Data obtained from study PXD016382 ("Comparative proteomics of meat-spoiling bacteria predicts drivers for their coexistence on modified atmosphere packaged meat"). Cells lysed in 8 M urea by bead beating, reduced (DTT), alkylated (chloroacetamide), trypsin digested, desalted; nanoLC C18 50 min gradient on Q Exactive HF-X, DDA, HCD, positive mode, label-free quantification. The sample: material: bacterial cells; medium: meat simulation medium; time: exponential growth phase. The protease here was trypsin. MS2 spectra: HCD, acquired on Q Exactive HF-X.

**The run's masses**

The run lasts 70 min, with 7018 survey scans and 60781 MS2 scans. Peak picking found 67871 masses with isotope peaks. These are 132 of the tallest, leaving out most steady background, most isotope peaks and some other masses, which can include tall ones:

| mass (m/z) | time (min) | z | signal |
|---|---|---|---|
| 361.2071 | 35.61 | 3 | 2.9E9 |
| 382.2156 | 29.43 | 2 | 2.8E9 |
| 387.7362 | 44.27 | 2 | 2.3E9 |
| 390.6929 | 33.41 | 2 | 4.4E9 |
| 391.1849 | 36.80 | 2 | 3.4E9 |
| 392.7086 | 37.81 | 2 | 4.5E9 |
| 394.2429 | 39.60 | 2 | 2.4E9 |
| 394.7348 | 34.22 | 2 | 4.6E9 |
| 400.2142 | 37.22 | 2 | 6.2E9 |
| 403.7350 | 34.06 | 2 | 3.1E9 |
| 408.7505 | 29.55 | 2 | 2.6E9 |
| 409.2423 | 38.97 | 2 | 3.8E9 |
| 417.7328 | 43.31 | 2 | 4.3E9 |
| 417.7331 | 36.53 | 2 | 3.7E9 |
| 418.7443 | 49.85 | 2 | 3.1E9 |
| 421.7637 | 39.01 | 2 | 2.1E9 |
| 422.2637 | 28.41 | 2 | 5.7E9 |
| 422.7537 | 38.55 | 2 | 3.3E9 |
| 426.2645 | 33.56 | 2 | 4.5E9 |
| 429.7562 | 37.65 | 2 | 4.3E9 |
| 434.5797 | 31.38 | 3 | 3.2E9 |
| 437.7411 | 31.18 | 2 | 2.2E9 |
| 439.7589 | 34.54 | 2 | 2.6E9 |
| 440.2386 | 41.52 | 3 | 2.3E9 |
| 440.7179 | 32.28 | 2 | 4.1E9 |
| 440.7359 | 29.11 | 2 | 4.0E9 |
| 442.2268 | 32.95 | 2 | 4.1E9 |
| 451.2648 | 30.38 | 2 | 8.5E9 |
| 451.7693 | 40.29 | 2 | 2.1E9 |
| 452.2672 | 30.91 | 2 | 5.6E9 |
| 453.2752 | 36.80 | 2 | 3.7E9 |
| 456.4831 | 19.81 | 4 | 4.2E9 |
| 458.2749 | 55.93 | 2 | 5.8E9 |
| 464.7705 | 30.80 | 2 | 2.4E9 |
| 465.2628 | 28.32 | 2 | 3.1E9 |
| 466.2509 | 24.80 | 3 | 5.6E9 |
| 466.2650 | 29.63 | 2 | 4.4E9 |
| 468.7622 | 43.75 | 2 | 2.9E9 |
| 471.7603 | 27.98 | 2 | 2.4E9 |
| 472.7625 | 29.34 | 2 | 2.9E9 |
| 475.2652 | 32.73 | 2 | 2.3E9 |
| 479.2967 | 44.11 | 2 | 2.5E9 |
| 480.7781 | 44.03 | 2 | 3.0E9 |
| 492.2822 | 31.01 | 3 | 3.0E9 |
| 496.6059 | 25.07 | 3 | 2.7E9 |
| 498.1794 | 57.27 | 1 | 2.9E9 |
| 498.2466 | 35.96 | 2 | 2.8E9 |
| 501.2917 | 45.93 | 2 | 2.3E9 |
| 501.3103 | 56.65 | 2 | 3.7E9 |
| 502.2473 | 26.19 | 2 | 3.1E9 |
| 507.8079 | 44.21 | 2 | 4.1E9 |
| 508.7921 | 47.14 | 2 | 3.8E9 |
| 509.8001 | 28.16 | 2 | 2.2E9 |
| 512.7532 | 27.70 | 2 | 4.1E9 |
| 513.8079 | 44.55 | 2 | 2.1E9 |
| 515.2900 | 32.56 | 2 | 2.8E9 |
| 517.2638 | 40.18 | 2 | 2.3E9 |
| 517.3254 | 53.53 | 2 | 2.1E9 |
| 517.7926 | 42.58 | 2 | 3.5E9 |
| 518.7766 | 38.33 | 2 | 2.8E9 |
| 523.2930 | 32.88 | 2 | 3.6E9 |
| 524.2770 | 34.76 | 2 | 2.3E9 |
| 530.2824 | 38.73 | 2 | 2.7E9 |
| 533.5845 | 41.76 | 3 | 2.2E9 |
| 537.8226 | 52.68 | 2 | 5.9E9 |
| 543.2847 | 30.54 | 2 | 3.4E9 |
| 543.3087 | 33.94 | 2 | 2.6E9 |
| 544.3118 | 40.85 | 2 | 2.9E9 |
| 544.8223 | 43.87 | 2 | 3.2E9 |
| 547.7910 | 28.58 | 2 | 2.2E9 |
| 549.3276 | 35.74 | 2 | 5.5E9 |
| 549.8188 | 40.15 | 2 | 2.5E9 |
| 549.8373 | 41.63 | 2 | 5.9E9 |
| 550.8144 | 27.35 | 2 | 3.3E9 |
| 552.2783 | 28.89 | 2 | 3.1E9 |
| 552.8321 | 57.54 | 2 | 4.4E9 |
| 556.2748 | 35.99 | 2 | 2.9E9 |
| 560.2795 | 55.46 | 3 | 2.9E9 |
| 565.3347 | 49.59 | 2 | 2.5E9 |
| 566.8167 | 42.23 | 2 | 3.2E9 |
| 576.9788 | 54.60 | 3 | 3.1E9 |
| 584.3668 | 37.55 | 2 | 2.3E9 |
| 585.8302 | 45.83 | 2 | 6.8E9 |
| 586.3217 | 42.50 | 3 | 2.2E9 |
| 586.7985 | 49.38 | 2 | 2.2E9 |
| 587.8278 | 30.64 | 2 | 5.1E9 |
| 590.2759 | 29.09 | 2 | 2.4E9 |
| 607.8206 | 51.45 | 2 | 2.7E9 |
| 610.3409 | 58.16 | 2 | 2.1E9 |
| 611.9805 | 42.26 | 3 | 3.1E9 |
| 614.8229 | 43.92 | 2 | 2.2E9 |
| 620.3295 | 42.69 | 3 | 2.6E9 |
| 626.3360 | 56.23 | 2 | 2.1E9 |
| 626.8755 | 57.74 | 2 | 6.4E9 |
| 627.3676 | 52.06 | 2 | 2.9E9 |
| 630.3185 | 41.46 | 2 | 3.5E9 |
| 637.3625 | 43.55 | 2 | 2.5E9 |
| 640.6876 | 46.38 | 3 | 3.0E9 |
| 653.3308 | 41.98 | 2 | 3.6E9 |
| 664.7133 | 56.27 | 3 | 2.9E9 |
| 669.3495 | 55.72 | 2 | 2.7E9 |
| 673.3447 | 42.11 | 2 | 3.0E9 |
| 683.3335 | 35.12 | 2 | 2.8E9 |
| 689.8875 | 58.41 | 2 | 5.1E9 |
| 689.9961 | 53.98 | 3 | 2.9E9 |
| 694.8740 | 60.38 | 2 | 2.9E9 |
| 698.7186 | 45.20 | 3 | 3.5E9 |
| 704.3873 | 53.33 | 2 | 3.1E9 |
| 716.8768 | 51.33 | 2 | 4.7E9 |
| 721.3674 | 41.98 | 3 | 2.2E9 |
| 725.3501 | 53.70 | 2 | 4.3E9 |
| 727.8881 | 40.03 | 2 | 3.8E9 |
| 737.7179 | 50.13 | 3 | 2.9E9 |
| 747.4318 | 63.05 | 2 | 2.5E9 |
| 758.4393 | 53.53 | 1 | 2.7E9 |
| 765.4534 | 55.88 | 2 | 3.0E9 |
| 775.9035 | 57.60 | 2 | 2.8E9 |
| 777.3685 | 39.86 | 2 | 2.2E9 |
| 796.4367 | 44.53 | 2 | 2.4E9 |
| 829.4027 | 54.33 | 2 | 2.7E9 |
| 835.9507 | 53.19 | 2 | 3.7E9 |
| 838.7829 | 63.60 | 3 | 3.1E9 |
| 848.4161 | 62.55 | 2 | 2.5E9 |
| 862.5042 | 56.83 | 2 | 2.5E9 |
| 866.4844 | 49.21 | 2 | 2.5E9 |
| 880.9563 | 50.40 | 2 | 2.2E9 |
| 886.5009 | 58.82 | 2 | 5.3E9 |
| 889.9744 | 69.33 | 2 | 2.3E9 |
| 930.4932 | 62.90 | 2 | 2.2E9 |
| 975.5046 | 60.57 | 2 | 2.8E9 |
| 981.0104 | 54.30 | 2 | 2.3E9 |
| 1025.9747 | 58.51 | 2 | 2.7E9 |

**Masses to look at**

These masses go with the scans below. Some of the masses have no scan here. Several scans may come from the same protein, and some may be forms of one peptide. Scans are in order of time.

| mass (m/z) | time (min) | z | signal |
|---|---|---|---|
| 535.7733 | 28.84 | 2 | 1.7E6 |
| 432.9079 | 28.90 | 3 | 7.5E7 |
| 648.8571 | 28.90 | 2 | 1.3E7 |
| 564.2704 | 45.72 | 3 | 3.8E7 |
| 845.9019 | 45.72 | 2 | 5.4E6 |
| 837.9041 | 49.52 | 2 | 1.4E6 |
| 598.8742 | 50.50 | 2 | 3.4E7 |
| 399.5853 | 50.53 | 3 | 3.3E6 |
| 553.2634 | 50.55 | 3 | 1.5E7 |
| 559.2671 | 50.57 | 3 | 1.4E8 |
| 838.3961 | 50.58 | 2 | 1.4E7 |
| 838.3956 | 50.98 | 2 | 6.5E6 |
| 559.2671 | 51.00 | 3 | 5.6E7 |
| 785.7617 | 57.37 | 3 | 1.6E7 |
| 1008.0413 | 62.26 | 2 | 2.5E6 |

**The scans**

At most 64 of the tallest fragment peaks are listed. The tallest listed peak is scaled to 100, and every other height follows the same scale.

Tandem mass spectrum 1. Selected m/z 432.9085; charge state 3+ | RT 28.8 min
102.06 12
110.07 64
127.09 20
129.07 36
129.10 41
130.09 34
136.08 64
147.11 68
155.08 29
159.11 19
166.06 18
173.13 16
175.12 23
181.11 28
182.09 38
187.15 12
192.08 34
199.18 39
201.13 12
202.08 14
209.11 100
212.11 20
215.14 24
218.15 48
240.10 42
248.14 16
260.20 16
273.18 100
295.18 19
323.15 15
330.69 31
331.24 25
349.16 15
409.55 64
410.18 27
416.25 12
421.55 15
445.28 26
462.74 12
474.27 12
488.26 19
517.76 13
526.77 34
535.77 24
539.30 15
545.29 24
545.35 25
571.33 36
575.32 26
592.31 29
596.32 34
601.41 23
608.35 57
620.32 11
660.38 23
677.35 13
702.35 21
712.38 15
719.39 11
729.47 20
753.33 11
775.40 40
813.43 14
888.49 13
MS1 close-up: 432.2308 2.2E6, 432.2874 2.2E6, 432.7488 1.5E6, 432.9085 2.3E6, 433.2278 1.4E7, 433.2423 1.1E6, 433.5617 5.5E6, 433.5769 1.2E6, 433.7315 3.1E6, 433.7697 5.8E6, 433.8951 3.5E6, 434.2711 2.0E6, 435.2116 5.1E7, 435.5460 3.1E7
Fragment assignments: 102.06: immonium E | 110.07: immonium H | 175.12: y1 | 199.18: a2 | 462.74: y8-NH3++ | 474.27: y4 | 526.77: y9-H2O++ | 535.77: y9++ | 575.32: y5 | 592.31: y10++ | 712.38: y6 | 813.43: y7
Candidate peptides:
#1 ILEQTHTVAER | 99%
From: Elongation factor 4 (lepA, A0ABS7V554)

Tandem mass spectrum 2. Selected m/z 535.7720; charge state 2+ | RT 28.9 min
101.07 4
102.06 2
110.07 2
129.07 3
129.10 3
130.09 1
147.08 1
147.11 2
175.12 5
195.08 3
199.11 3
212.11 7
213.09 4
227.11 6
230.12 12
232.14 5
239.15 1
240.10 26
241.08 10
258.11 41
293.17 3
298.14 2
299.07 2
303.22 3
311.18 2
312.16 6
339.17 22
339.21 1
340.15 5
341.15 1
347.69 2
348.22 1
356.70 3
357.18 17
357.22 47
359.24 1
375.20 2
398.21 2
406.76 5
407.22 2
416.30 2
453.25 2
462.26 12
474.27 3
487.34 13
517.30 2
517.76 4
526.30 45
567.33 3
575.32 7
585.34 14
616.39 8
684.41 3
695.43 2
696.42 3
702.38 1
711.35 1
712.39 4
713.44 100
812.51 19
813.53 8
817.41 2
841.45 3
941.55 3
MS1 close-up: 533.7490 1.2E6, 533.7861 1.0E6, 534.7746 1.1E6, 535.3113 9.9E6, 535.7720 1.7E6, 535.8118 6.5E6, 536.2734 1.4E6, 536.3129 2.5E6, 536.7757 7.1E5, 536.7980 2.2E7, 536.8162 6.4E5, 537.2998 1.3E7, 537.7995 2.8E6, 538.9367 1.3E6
Relative to scan 1, the neutral mass is about 226.17 Da lighter. Shared peaks include that scan's y1, y4, y5 and y6.
Fragment assignments: 101.07: immonium Q | 102.06: a1 | 110.07: immonium H | 175.12: y1 | 230.12: a2 | 240.10: b2-H2O | 241.08: b2-NH3 | 258.11: b2 | 341.15: b3-H2O | 347.69: y6-H2O++ | 356.70: y6++ | 375.20: y3 | 398.21: y7-H2O++ | 407.22: y7++ | 474.27: y4 | 575.32: y5 | 712.39: y6
Candidate peptides:
#1 EQTHTVAER | 99%
From: Elongation factor 4 (lepA, A0ABS7V554)

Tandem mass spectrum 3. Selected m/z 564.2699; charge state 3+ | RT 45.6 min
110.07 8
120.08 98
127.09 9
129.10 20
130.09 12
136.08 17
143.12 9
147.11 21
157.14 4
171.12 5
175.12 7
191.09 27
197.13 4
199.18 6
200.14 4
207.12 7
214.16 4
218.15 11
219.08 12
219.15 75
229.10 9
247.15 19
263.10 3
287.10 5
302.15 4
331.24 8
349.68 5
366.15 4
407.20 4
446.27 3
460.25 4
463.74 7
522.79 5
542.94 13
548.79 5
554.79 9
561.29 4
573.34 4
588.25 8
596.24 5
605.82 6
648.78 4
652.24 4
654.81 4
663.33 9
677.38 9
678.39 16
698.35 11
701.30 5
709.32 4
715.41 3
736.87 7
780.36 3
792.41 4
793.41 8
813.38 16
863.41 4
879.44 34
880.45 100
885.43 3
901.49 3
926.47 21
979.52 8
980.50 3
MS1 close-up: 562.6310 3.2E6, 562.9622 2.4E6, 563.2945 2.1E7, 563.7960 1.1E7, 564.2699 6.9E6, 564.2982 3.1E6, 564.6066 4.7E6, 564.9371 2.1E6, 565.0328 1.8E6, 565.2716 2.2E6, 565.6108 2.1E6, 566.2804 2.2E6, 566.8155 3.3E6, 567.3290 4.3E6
Fragment assignments: 110.07: immonium H | 120.08: immonium F | 129.10: y1-H2O | 130.09: y1-NH3 | 147.11: y1 | 191.09: a2 | 200.14: y2-H2O | 218.15: y2 | 219.08: b2 | 287.10: internal-DNG | 302.15: b3-CH4SO | 331.24: y3 | 349.68: y6++ | 366.15: b3 | 407.20: y7++ | 446.27: y4 | 463.74: y8++ | 542.94: p-CH4SO+++ | 548.79: y10++ | 561.29: y5 | 588.25: b6-CH4SO | 605.82: y11++ | 652.24: b6 | 654.81: y12-NH3++ | 663.33: y12++ | 698.35: y6 | 736.87: y13++ | 813.38: y7 | 926.47: y8
Candidate peptides:
#1 M[Oxidation]AFDNGILDHDDLAK | 99%
From: Uncharacterized protein (C122C_1866, A0ABP2AZ52)

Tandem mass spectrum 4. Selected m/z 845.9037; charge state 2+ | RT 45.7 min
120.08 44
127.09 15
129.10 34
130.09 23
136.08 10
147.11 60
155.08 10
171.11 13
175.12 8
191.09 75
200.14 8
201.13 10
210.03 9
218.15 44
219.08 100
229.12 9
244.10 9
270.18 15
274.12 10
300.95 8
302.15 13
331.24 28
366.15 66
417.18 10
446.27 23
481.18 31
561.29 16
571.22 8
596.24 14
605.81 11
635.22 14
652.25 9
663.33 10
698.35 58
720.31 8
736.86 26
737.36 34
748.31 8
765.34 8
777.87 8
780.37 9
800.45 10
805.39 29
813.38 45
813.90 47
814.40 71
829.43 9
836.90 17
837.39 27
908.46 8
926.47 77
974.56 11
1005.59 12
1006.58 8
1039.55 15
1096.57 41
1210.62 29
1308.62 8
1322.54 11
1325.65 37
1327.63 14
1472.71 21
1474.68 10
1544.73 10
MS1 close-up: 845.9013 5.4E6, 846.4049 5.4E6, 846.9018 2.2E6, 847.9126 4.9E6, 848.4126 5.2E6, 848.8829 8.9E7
The same neutral mass as scan 3, in a different charge state and at about the same time. The peaks in common include scan 3's y4, y5, y6, y7, y8, y11++, y12++ and y13++.
Fragment assignments: 120.08: immonium F | 129.10: y1-H2O | 130.09: y1-NH3 | 147.11: y1 | 155.08: b2-CH4SO | 171.11: internal-GI | 191.09: a2 | 200.14: y2-H2O | 201.13: y2-NH3 | 218.15: y2 | 219.08: b2 | 229.12: internal-LD | 302.15: b3-CH4SO | 331.24: y3 | 366.15: b3 | 417.18: b4-CH4SO | 446.27: y4 | 481.18: b4 | 561.29: y5 | 605.81: y11++ | 635.22: b6-NH3 | 652.25: b6 | 663.33: y12++ | 698.35: y6 | 736.86: y13++ | 737.36: y13++ isotope | 748.31: b7-NH3 | 813.38: y7 | 813.90: p-CH4SO++ | 814.40: p-CH4SO++ isotope | 836.90: p-H2O++ | 837.39: p-NH3++ | 908.46: y8-H2O | 926.47: y8 | 1039.55: y9 | 1096.57: y10 | 1210.62: y11 | 1308.62: y12-NH3 | 1325.65: y12 | 1472.71: y13
Candidate peptides:
#1 M[Oxidation]AFDNGILDHDDLAK | 99%
From: Uncharacterized protein (C122C_1866, A0ABP2AZ52)

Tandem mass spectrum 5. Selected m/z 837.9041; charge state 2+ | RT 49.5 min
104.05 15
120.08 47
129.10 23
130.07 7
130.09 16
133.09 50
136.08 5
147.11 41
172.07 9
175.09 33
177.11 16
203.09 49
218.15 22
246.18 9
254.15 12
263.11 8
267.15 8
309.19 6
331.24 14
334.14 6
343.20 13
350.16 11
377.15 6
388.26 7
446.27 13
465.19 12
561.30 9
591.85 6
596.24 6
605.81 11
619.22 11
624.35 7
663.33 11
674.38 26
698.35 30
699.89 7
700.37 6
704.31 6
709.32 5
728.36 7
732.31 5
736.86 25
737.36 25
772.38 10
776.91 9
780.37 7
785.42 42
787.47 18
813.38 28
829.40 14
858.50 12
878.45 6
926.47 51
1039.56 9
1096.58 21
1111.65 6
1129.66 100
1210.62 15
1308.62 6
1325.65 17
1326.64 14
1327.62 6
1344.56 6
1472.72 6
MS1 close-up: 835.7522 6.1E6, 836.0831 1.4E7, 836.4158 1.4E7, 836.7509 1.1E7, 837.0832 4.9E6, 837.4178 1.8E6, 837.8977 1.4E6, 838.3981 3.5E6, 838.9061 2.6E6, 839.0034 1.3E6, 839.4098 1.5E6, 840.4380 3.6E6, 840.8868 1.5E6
Against scan 3, the neutral mass is about 15.99 Da lighter. The peaks in common include that scan's y4, y5, y6, y7, y8, y11++, y12++ and y13++. Moved by the same mass: that scan's b2 to 203.09, b3 to 350.16.
Fragment assignments: 104.05: immonium M | 120.08: immonium F | 129.10: y1-H2O | 130.09: y1-NH3 | 147.11: y1 | 172.07: internal-NG | 175.09: a2 | 203.09: b2 | 218.15: y2 | 263.11: internal-FD | 331.24: y3 | 334.14: internal-AFD | 350.16: b3 | 377.15: internal-FDN | 446.27: y4 | 465.19: b4 | 561.30: y5 | 605.81: y11++ | 619.22: b6-NH3 | 663.33: y12++ | 698.35: y6 | 728.36: y13-NH3++ | 732.31: b7-NH3 | 736.86: y13++ | 737.36: y13++ isotope | 772.38: y14++ | 813.38: y7 | 829.40: p-NH3++ | 926.47: y8 | 1039.56: y9 | 1096.58: y10 | 1210.62: y11 | 1308.62: y12-NH3 | 1325.65: y12 | 1344.56: b12 | 1472.72: y13
Candidate peptides:
#1 MAFDNGILDHDDLAK | 99%
From: Uncharacterized protein (C122C_1866, A0ABP2AZ52)

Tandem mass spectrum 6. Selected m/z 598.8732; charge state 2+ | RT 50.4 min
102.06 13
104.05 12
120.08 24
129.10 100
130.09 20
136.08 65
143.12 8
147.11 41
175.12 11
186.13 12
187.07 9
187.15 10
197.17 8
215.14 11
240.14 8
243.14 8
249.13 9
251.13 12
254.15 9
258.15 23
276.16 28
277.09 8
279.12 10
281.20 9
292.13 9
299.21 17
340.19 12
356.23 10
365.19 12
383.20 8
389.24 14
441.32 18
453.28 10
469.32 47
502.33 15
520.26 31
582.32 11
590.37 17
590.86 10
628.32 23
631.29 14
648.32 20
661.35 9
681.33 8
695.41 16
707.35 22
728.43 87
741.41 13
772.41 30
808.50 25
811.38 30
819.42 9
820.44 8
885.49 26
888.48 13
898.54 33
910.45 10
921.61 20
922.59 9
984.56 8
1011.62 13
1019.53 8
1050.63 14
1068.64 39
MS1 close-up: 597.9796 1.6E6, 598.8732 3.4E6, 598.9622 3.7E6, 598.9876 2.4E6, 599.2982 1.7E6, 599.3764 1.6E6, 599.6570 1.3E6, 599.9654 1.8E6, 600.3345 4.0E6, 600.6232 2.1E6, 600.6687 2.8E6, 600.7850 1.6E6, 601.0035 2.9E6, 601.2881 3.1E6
Fragment assignments: 102.06: immonium E | 129.10: y1-H2O | 130.09: y1-NH3 | 147.11: y1 | 186.13: b2 | 258.15: y2-H2O | 276.16: y2 | 281.20: b3-H2O | 299.21: b3 | 340.19: internal-IPE | 356.23: b4 | 389.24: y3 | 441.32: a5 | 453.28: internal-IPEL | 469.32: b5 | 502.33: y4 | 582.32: internal-PELLE | 695.41: b7 | 728.43: y6 | 808.50: b8 | 898.54: y8 | 1011.62: y9 | 1050.63: b10 | 1068.64: y10
Candidate peptides:
#1 KGIGIPELLEK | 99%
From: Elongation factor 4 (lepA, A0ABS7V554)
Likely also present: KLNLDGMIVYQGANMK [z=3] - 520.26: y5 | 648.32: y6 | 772.41: b7 | 811.38: y7 | 885.49: b8 | 910.45: y8 | 984.56: b9

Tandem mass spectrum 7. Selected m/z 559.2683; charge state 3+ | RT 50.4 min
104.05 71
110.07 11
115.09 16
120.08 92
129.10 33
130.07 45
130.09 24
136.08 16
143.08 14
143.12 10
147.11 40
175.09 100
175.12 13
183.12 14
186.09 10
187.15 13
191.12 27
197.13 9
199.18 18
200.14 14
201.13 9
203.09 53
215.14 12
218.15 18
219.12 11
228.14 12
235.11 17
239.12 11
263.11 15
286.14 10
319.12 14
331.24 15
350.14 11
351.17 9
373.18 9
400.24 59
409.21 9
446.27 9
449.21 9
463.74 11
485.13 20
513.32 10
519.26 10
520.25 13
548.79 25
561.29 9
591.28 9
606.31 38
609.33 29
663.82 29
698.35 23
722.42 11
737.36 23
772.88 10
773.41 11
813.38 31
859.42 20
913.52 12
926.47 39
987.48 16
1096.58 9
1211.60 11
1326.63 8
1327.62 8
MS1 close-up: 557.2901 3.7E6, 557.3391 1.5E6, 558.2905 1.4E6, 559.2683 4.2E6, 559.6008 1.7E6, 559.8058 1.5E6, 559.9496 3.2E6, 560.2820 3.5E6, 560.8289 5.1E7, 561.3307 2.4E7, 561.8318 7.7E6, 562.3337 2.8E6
Against scan 5, this peptide measures about 0.99 Da heavier. The peaks in common include that scan's y2, y3, y4, y5, y6, y7, y8 and y10. Moved by the same mass, divided by the ion's charge: scan 5's y11 to 1211.60, y11++ to 606.31, y12 to 1326.63, y12++ to 663.82, y13++ to 737.36.
Fragment assignments: 104.05: immonium M | 110.07: immonium H | 120.08: immonium F | 129.10: y1-H2O | 130.09: y1-NH3 | 147.11: y1 | 175.09: a2 | 191.12: internal-AF-CO | 200.14: y2-H2O | 201.13: y2-NH3 | 203.09: b2 | 218.15: y2 | 219.12: internal-AF | 235.11: internal-FD-CO | 263.11: internal-FD | 286.14: internal-N[Deamidated]GI | 331.24: y3 | 446.27: y4 | 463.74: y8++ | 548.79: y10++ | 561.29: y5 | 606.31: y11++ | 663.82: y12++ | 698.35: y6 | 737.36: y13++ | 772.88: y14++ | 813.38: y7 | 926.47: y8 | 1096.58: y10 | 1211.60: y11 | 1326.63: y12
Candidate peptides:
#1 MAFDN[Deamidated]GILDHDDLAK | 99%
From: Uncharacterized protein (C122C_1866, A0ABP2AZ52)

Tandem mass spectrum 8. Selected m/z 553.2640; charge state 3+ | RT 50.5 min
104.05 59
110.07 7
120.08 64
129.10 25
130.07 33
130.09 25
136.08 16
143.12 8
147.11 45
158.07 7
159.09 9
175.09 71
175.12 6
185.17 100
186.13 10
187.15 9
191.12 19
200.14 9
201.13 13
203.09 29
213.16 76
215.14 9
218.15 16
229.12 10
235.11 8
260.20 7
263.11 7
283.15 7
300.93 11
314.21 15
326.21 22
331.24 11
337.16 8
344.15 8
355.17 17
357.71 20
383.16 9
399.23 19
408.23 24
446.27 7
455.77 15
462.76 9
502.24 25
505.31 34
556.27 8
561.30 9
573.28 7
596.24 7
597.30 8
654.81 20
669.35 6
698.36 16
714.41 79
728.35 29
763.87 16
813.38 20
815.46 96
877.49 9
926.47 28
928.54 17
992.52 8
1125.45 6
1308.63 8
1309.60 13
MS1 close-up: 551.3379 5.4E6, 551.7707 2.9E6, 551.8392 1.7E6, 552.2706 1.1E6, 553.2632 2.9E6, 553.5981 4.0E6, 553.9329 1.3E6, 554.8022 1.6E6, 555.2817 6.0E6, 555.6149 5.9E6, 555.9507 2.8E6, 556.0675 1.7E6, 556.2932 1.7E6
Compared with scan 5, this peptide measures about 17.02 Da lighter. Recurring here: that scan's y1, y2, y3, y4, y5, y6, y7 and y8. Moved by the same mass, divided by the ion's charge: that scan's y11++ to 597.30, y12 to 1308.63, y12++ to 654.81, y13++ to 728.35, y14++ to 763.87.
Fragment assignments: 104.05: immonium M | 110.07: immonium H | 120.08: immonium F | 129.10: y1-H2O | 130.09: y1-NH3 | 147.11: y1 | 175.09: a2 | 200.14: y2-H2O | 201.13: y2-NH3 | 203.09: b2 | 218.15: y2 | 314.21: y3-NH3 | 331.24: y3 | 344.15: internal-DDL | 383.16: internal-DN[Ammonia-loss]GI | 399.23: internal-GILD | 446.27: y4 | 561.30: y5 | 597.30: y11++ | 654.81: y12++ | 698.36: y6 | 728.35: y13++ | 763.87: y14++ | 813.38: y7 | 926.47: y8 | 1308.63: y12
Candidate peptides:
#1 MAFDN[Ammonia-loss]GILDHDDLAK | 70%
From: Uncharacterized protein (C122C_1866, A0ABP2AZ52), if the peptide is right

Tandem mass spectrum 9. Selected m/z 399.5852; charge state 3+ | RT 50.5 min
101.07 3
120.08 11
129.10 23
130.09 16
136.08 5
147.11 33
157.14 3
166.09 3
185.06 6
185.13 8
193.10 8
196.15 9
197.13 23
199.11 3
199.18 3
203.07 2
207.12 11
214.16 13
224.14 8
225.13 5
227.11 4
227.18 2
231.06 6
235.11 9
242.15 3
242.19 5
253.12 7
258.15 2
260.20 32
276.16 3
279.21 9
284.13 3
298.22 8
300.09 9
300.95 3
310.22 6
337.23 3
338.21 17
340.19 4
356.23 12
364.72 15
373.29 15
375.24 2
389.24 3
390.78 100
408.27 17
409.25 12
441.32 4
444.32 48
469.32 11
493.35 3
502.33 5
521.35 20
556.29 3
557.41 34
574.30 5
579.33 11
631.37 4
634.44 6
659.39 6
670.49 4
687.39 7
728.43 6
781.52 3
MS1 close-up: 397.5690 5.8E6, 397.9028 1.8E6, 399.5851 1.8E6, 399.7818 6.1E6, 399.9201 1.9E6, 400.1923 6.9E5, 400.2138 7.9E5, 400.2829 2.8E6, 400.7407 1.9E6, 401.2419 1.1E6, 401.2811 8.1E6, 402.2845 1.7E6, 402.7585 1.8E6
The same neutral mass as scan 6, at another charge and at about the same time. Shared peaks include scan 6's b4, b5, y1, y2, y3, y4 and y6.
Fragment assignments: 129.10: y1-H2O | 130.09: y1-NH3 | 147.11: y1 | 258.15: y2-H2O | 276.16: y2 | 356.23: b4 | 364.72: y6++ | 389.24: y3 | 441.32: a5 | 469.32: b5 | 502.33: y4 | 631.37: y5 | 728.43: y6
Candidate peptides:
#1 KGIGIPELLEK | 99%
From: Elongation factor 4 (lepA, A0ABS7V554)

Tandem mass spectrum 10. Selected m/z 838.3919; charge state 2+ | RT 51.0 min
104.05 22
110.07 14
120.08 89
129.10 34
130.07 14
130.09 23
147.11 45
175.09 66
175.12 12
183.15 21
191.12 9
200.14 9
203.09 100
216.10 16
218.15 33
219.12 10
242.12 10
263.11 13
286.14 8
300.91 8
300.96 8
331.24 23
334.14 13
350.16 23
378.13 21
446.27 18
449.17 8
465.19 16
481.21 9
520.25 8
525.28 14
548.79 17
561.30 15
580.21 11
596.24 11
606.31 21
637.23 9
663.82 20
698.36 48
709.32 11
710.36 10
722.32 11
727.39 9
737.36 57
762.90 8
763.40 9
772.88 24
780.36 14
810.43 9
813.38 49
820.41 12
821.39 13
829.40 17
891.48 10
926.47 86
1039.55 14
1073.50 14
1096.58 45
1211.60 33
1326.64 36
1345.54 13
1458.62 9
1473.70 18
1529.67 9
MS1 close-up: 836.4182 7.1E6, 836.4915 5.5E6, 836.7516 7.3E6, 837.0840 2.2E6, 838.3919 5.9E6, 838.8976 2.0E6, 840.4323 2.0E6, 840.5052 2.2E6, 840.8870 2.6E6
The same neutral mass as scan 7, at another charge. Recurring here: scan 7's y10, y10++, y11, y11++, y12, y12++, y13++ and y14++.
Fragment assignments: 104.05: immonium M | 110.07: immonium H | 120.08: immonium F | 129.10: y1-H2O | 130.09: y1-NH3 | 147.11: y1 | 175.09: a2 | 191.12: internal-AF-CO | 200.14: y2-H2O | 203.09: b2 | 218.15: y2 | 219.12: internal-AF | 263.11: internal-FD | 286.14: internal-N[Deamidated]GI | 331.24: y3 | 334.14: internal-AFD | 350.16: b3 | 378.13: internal-FDN[Deamidated] | 446.27: y4 | 449.17: internal-AFDN[Deamidated] | 465.19: b4 | 481.21: internal-LDHD | 548.79: y10++ | 580.21: b5 | 606.31: y11++ | 637.23: b6 | 663.82: y12++ | 698.36: y6 | 737.36: y13++ | 772.88: y14++ | 813.38: y7 | 829.40: p-H2O++ | 926.47: y8 | 1039.55: y9 | 1096.58: y10 | 1211.60: y11 | 1326.64: y12 | 1473.70: y13 | 1529.67: b14
Candidate peptides:
#1 MAFDN[Deamidated]GILDHDDLAK | 99%
From: Uncharacterized protein (C122C_1866, A0ABP2AZ52)

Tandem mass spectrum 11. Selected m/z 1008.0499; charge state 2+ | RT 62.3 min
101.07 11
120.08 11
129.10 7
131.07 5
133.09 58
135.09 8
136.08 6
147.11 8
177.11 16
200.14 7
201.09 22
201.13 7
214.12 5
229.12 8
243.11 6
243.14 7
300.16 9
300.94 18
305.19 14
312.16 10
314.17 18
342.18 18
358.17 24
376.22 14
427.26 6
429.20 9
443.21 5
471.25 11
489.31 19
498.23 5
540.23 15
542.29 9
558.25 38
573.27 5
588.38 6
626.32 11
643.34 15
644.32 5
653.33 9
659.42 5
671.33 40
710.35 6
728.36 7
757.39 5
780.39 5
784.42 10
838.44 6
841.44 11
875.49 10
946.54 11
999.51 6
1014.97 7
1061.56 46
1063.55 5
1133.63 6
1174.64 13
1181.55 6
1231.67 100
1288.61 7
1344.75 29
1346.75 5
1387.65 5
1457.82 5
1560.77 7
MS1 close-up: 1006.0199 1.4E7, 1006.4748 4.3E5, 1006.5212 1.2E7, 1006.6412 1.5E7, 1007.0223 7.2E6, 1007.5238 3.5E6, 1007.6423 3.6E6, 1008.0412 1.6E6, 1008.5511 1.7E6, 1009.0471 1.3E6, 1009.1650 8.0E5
Fragment assignments: 129.10: y1-H2O | 147.11: y1 | 200.14: y2-H2O | 201.09: b2 | 201.13: y2-NH3 | 229.12: internal-DL | 243.14: internal-EI | 300.16: internal-IDA | 305.19: y3 | 314.17: b3 | 358.17: internal-IED | 376.22: y4 | 443.21: b4 | 471.25: internal-IEDL | 489.31: y5 | 540.23: b5-H2O | 558.25: b5 | 588.38: y6 | 643.34: a6 | 653.33: b6-H2O | 659.42: y7 | 671.33: b6 | 784.42: b7 | 841.44: b8 | 875.49: y9 | 946.54: y10 | 1061.56: y11 | 1174.64: y12 | 1231.67: y13 | 1344.75: y14
Candidate peptides:
#1 AEIEDLIGIDASEAVLASAK | 90%
From: Elongation factor 4 (lepA, A0ABS7V554)

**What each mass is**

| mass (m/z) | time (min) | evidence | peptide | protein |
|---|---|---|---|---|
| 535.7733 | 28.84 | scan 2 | EQTHTVAER | lepA |
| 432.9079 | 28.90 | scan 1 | ILEQTHTVAER | lepA |
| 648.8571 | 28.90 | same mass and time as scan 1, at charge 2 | ILEQTHTVAER | lepA |
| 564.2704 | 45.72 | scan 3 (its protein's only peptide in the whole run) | M[Oxidation]AFDNGILDHDDLAK | Uncharacterized protein (A0ABP2AZ52) (rests on one peptide) |
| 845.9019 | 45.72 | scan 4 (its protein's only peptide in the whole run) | M[Oxidation]AFDNGILDHDDLAK | Uncharacterized protein (A0ABP2AZ52) (rests on one peptide) |
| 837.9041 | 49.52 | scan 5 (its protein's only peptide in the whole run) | MAFDNGILDHDDLAK | Uncharacterized protein (A0ABP2AZ52) (rests on one peptide) |
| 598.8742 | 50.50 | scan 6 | KGIGIPELLEK | lepA |
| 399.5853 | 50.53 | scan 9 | KGIGIPELLEK | lepA |
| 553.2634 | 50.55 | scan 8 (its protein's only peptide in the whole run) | MAFDN[Ammonia-loss]GILDHDDLAK (uncertain) | Uncharacterized protein (A0ABP2AZ52), if the peptide is right (rests on one peptide) |
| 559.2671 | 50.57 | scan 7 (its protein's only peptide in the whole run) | MAFDN[Deamidated]GILDHDDLAK | Uncharacterized protein (A0ABP2AZ52) (rests on one peptide) |
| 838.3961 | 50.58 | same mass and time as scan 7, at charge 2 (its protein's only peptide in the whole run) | MAFDN[Deamidated]GILDHDDLAK | Uncharacterized protein (A0ABP2AZ52) (rests on one peptide) |
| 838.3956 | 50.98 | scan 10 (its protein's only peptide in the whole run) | MAFDN[Deamidated]GILDHDDLAK | Uncharacterized protein (A0ABP2AZ52) (rests on one peptide) |
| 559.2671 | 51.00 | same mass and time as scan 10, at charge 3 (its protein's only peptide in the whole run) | MAFDN[Deamidated]GILDHDDLAK | Uncharacterized protein (A0ABP2AZ52) (rests on one peptide) |
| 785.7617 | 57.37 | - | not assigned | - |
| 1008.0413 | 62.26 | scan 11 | AEIEDLIGIDASEAVLASAK | lepA |

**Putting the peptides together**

- Scans 1, 2, 6, 9 and 11: 4 peptides of Elongation factor 4 (lepA, A0ABS7V554). These scans cover residues 33-43 and 154-184 of its 614 residues.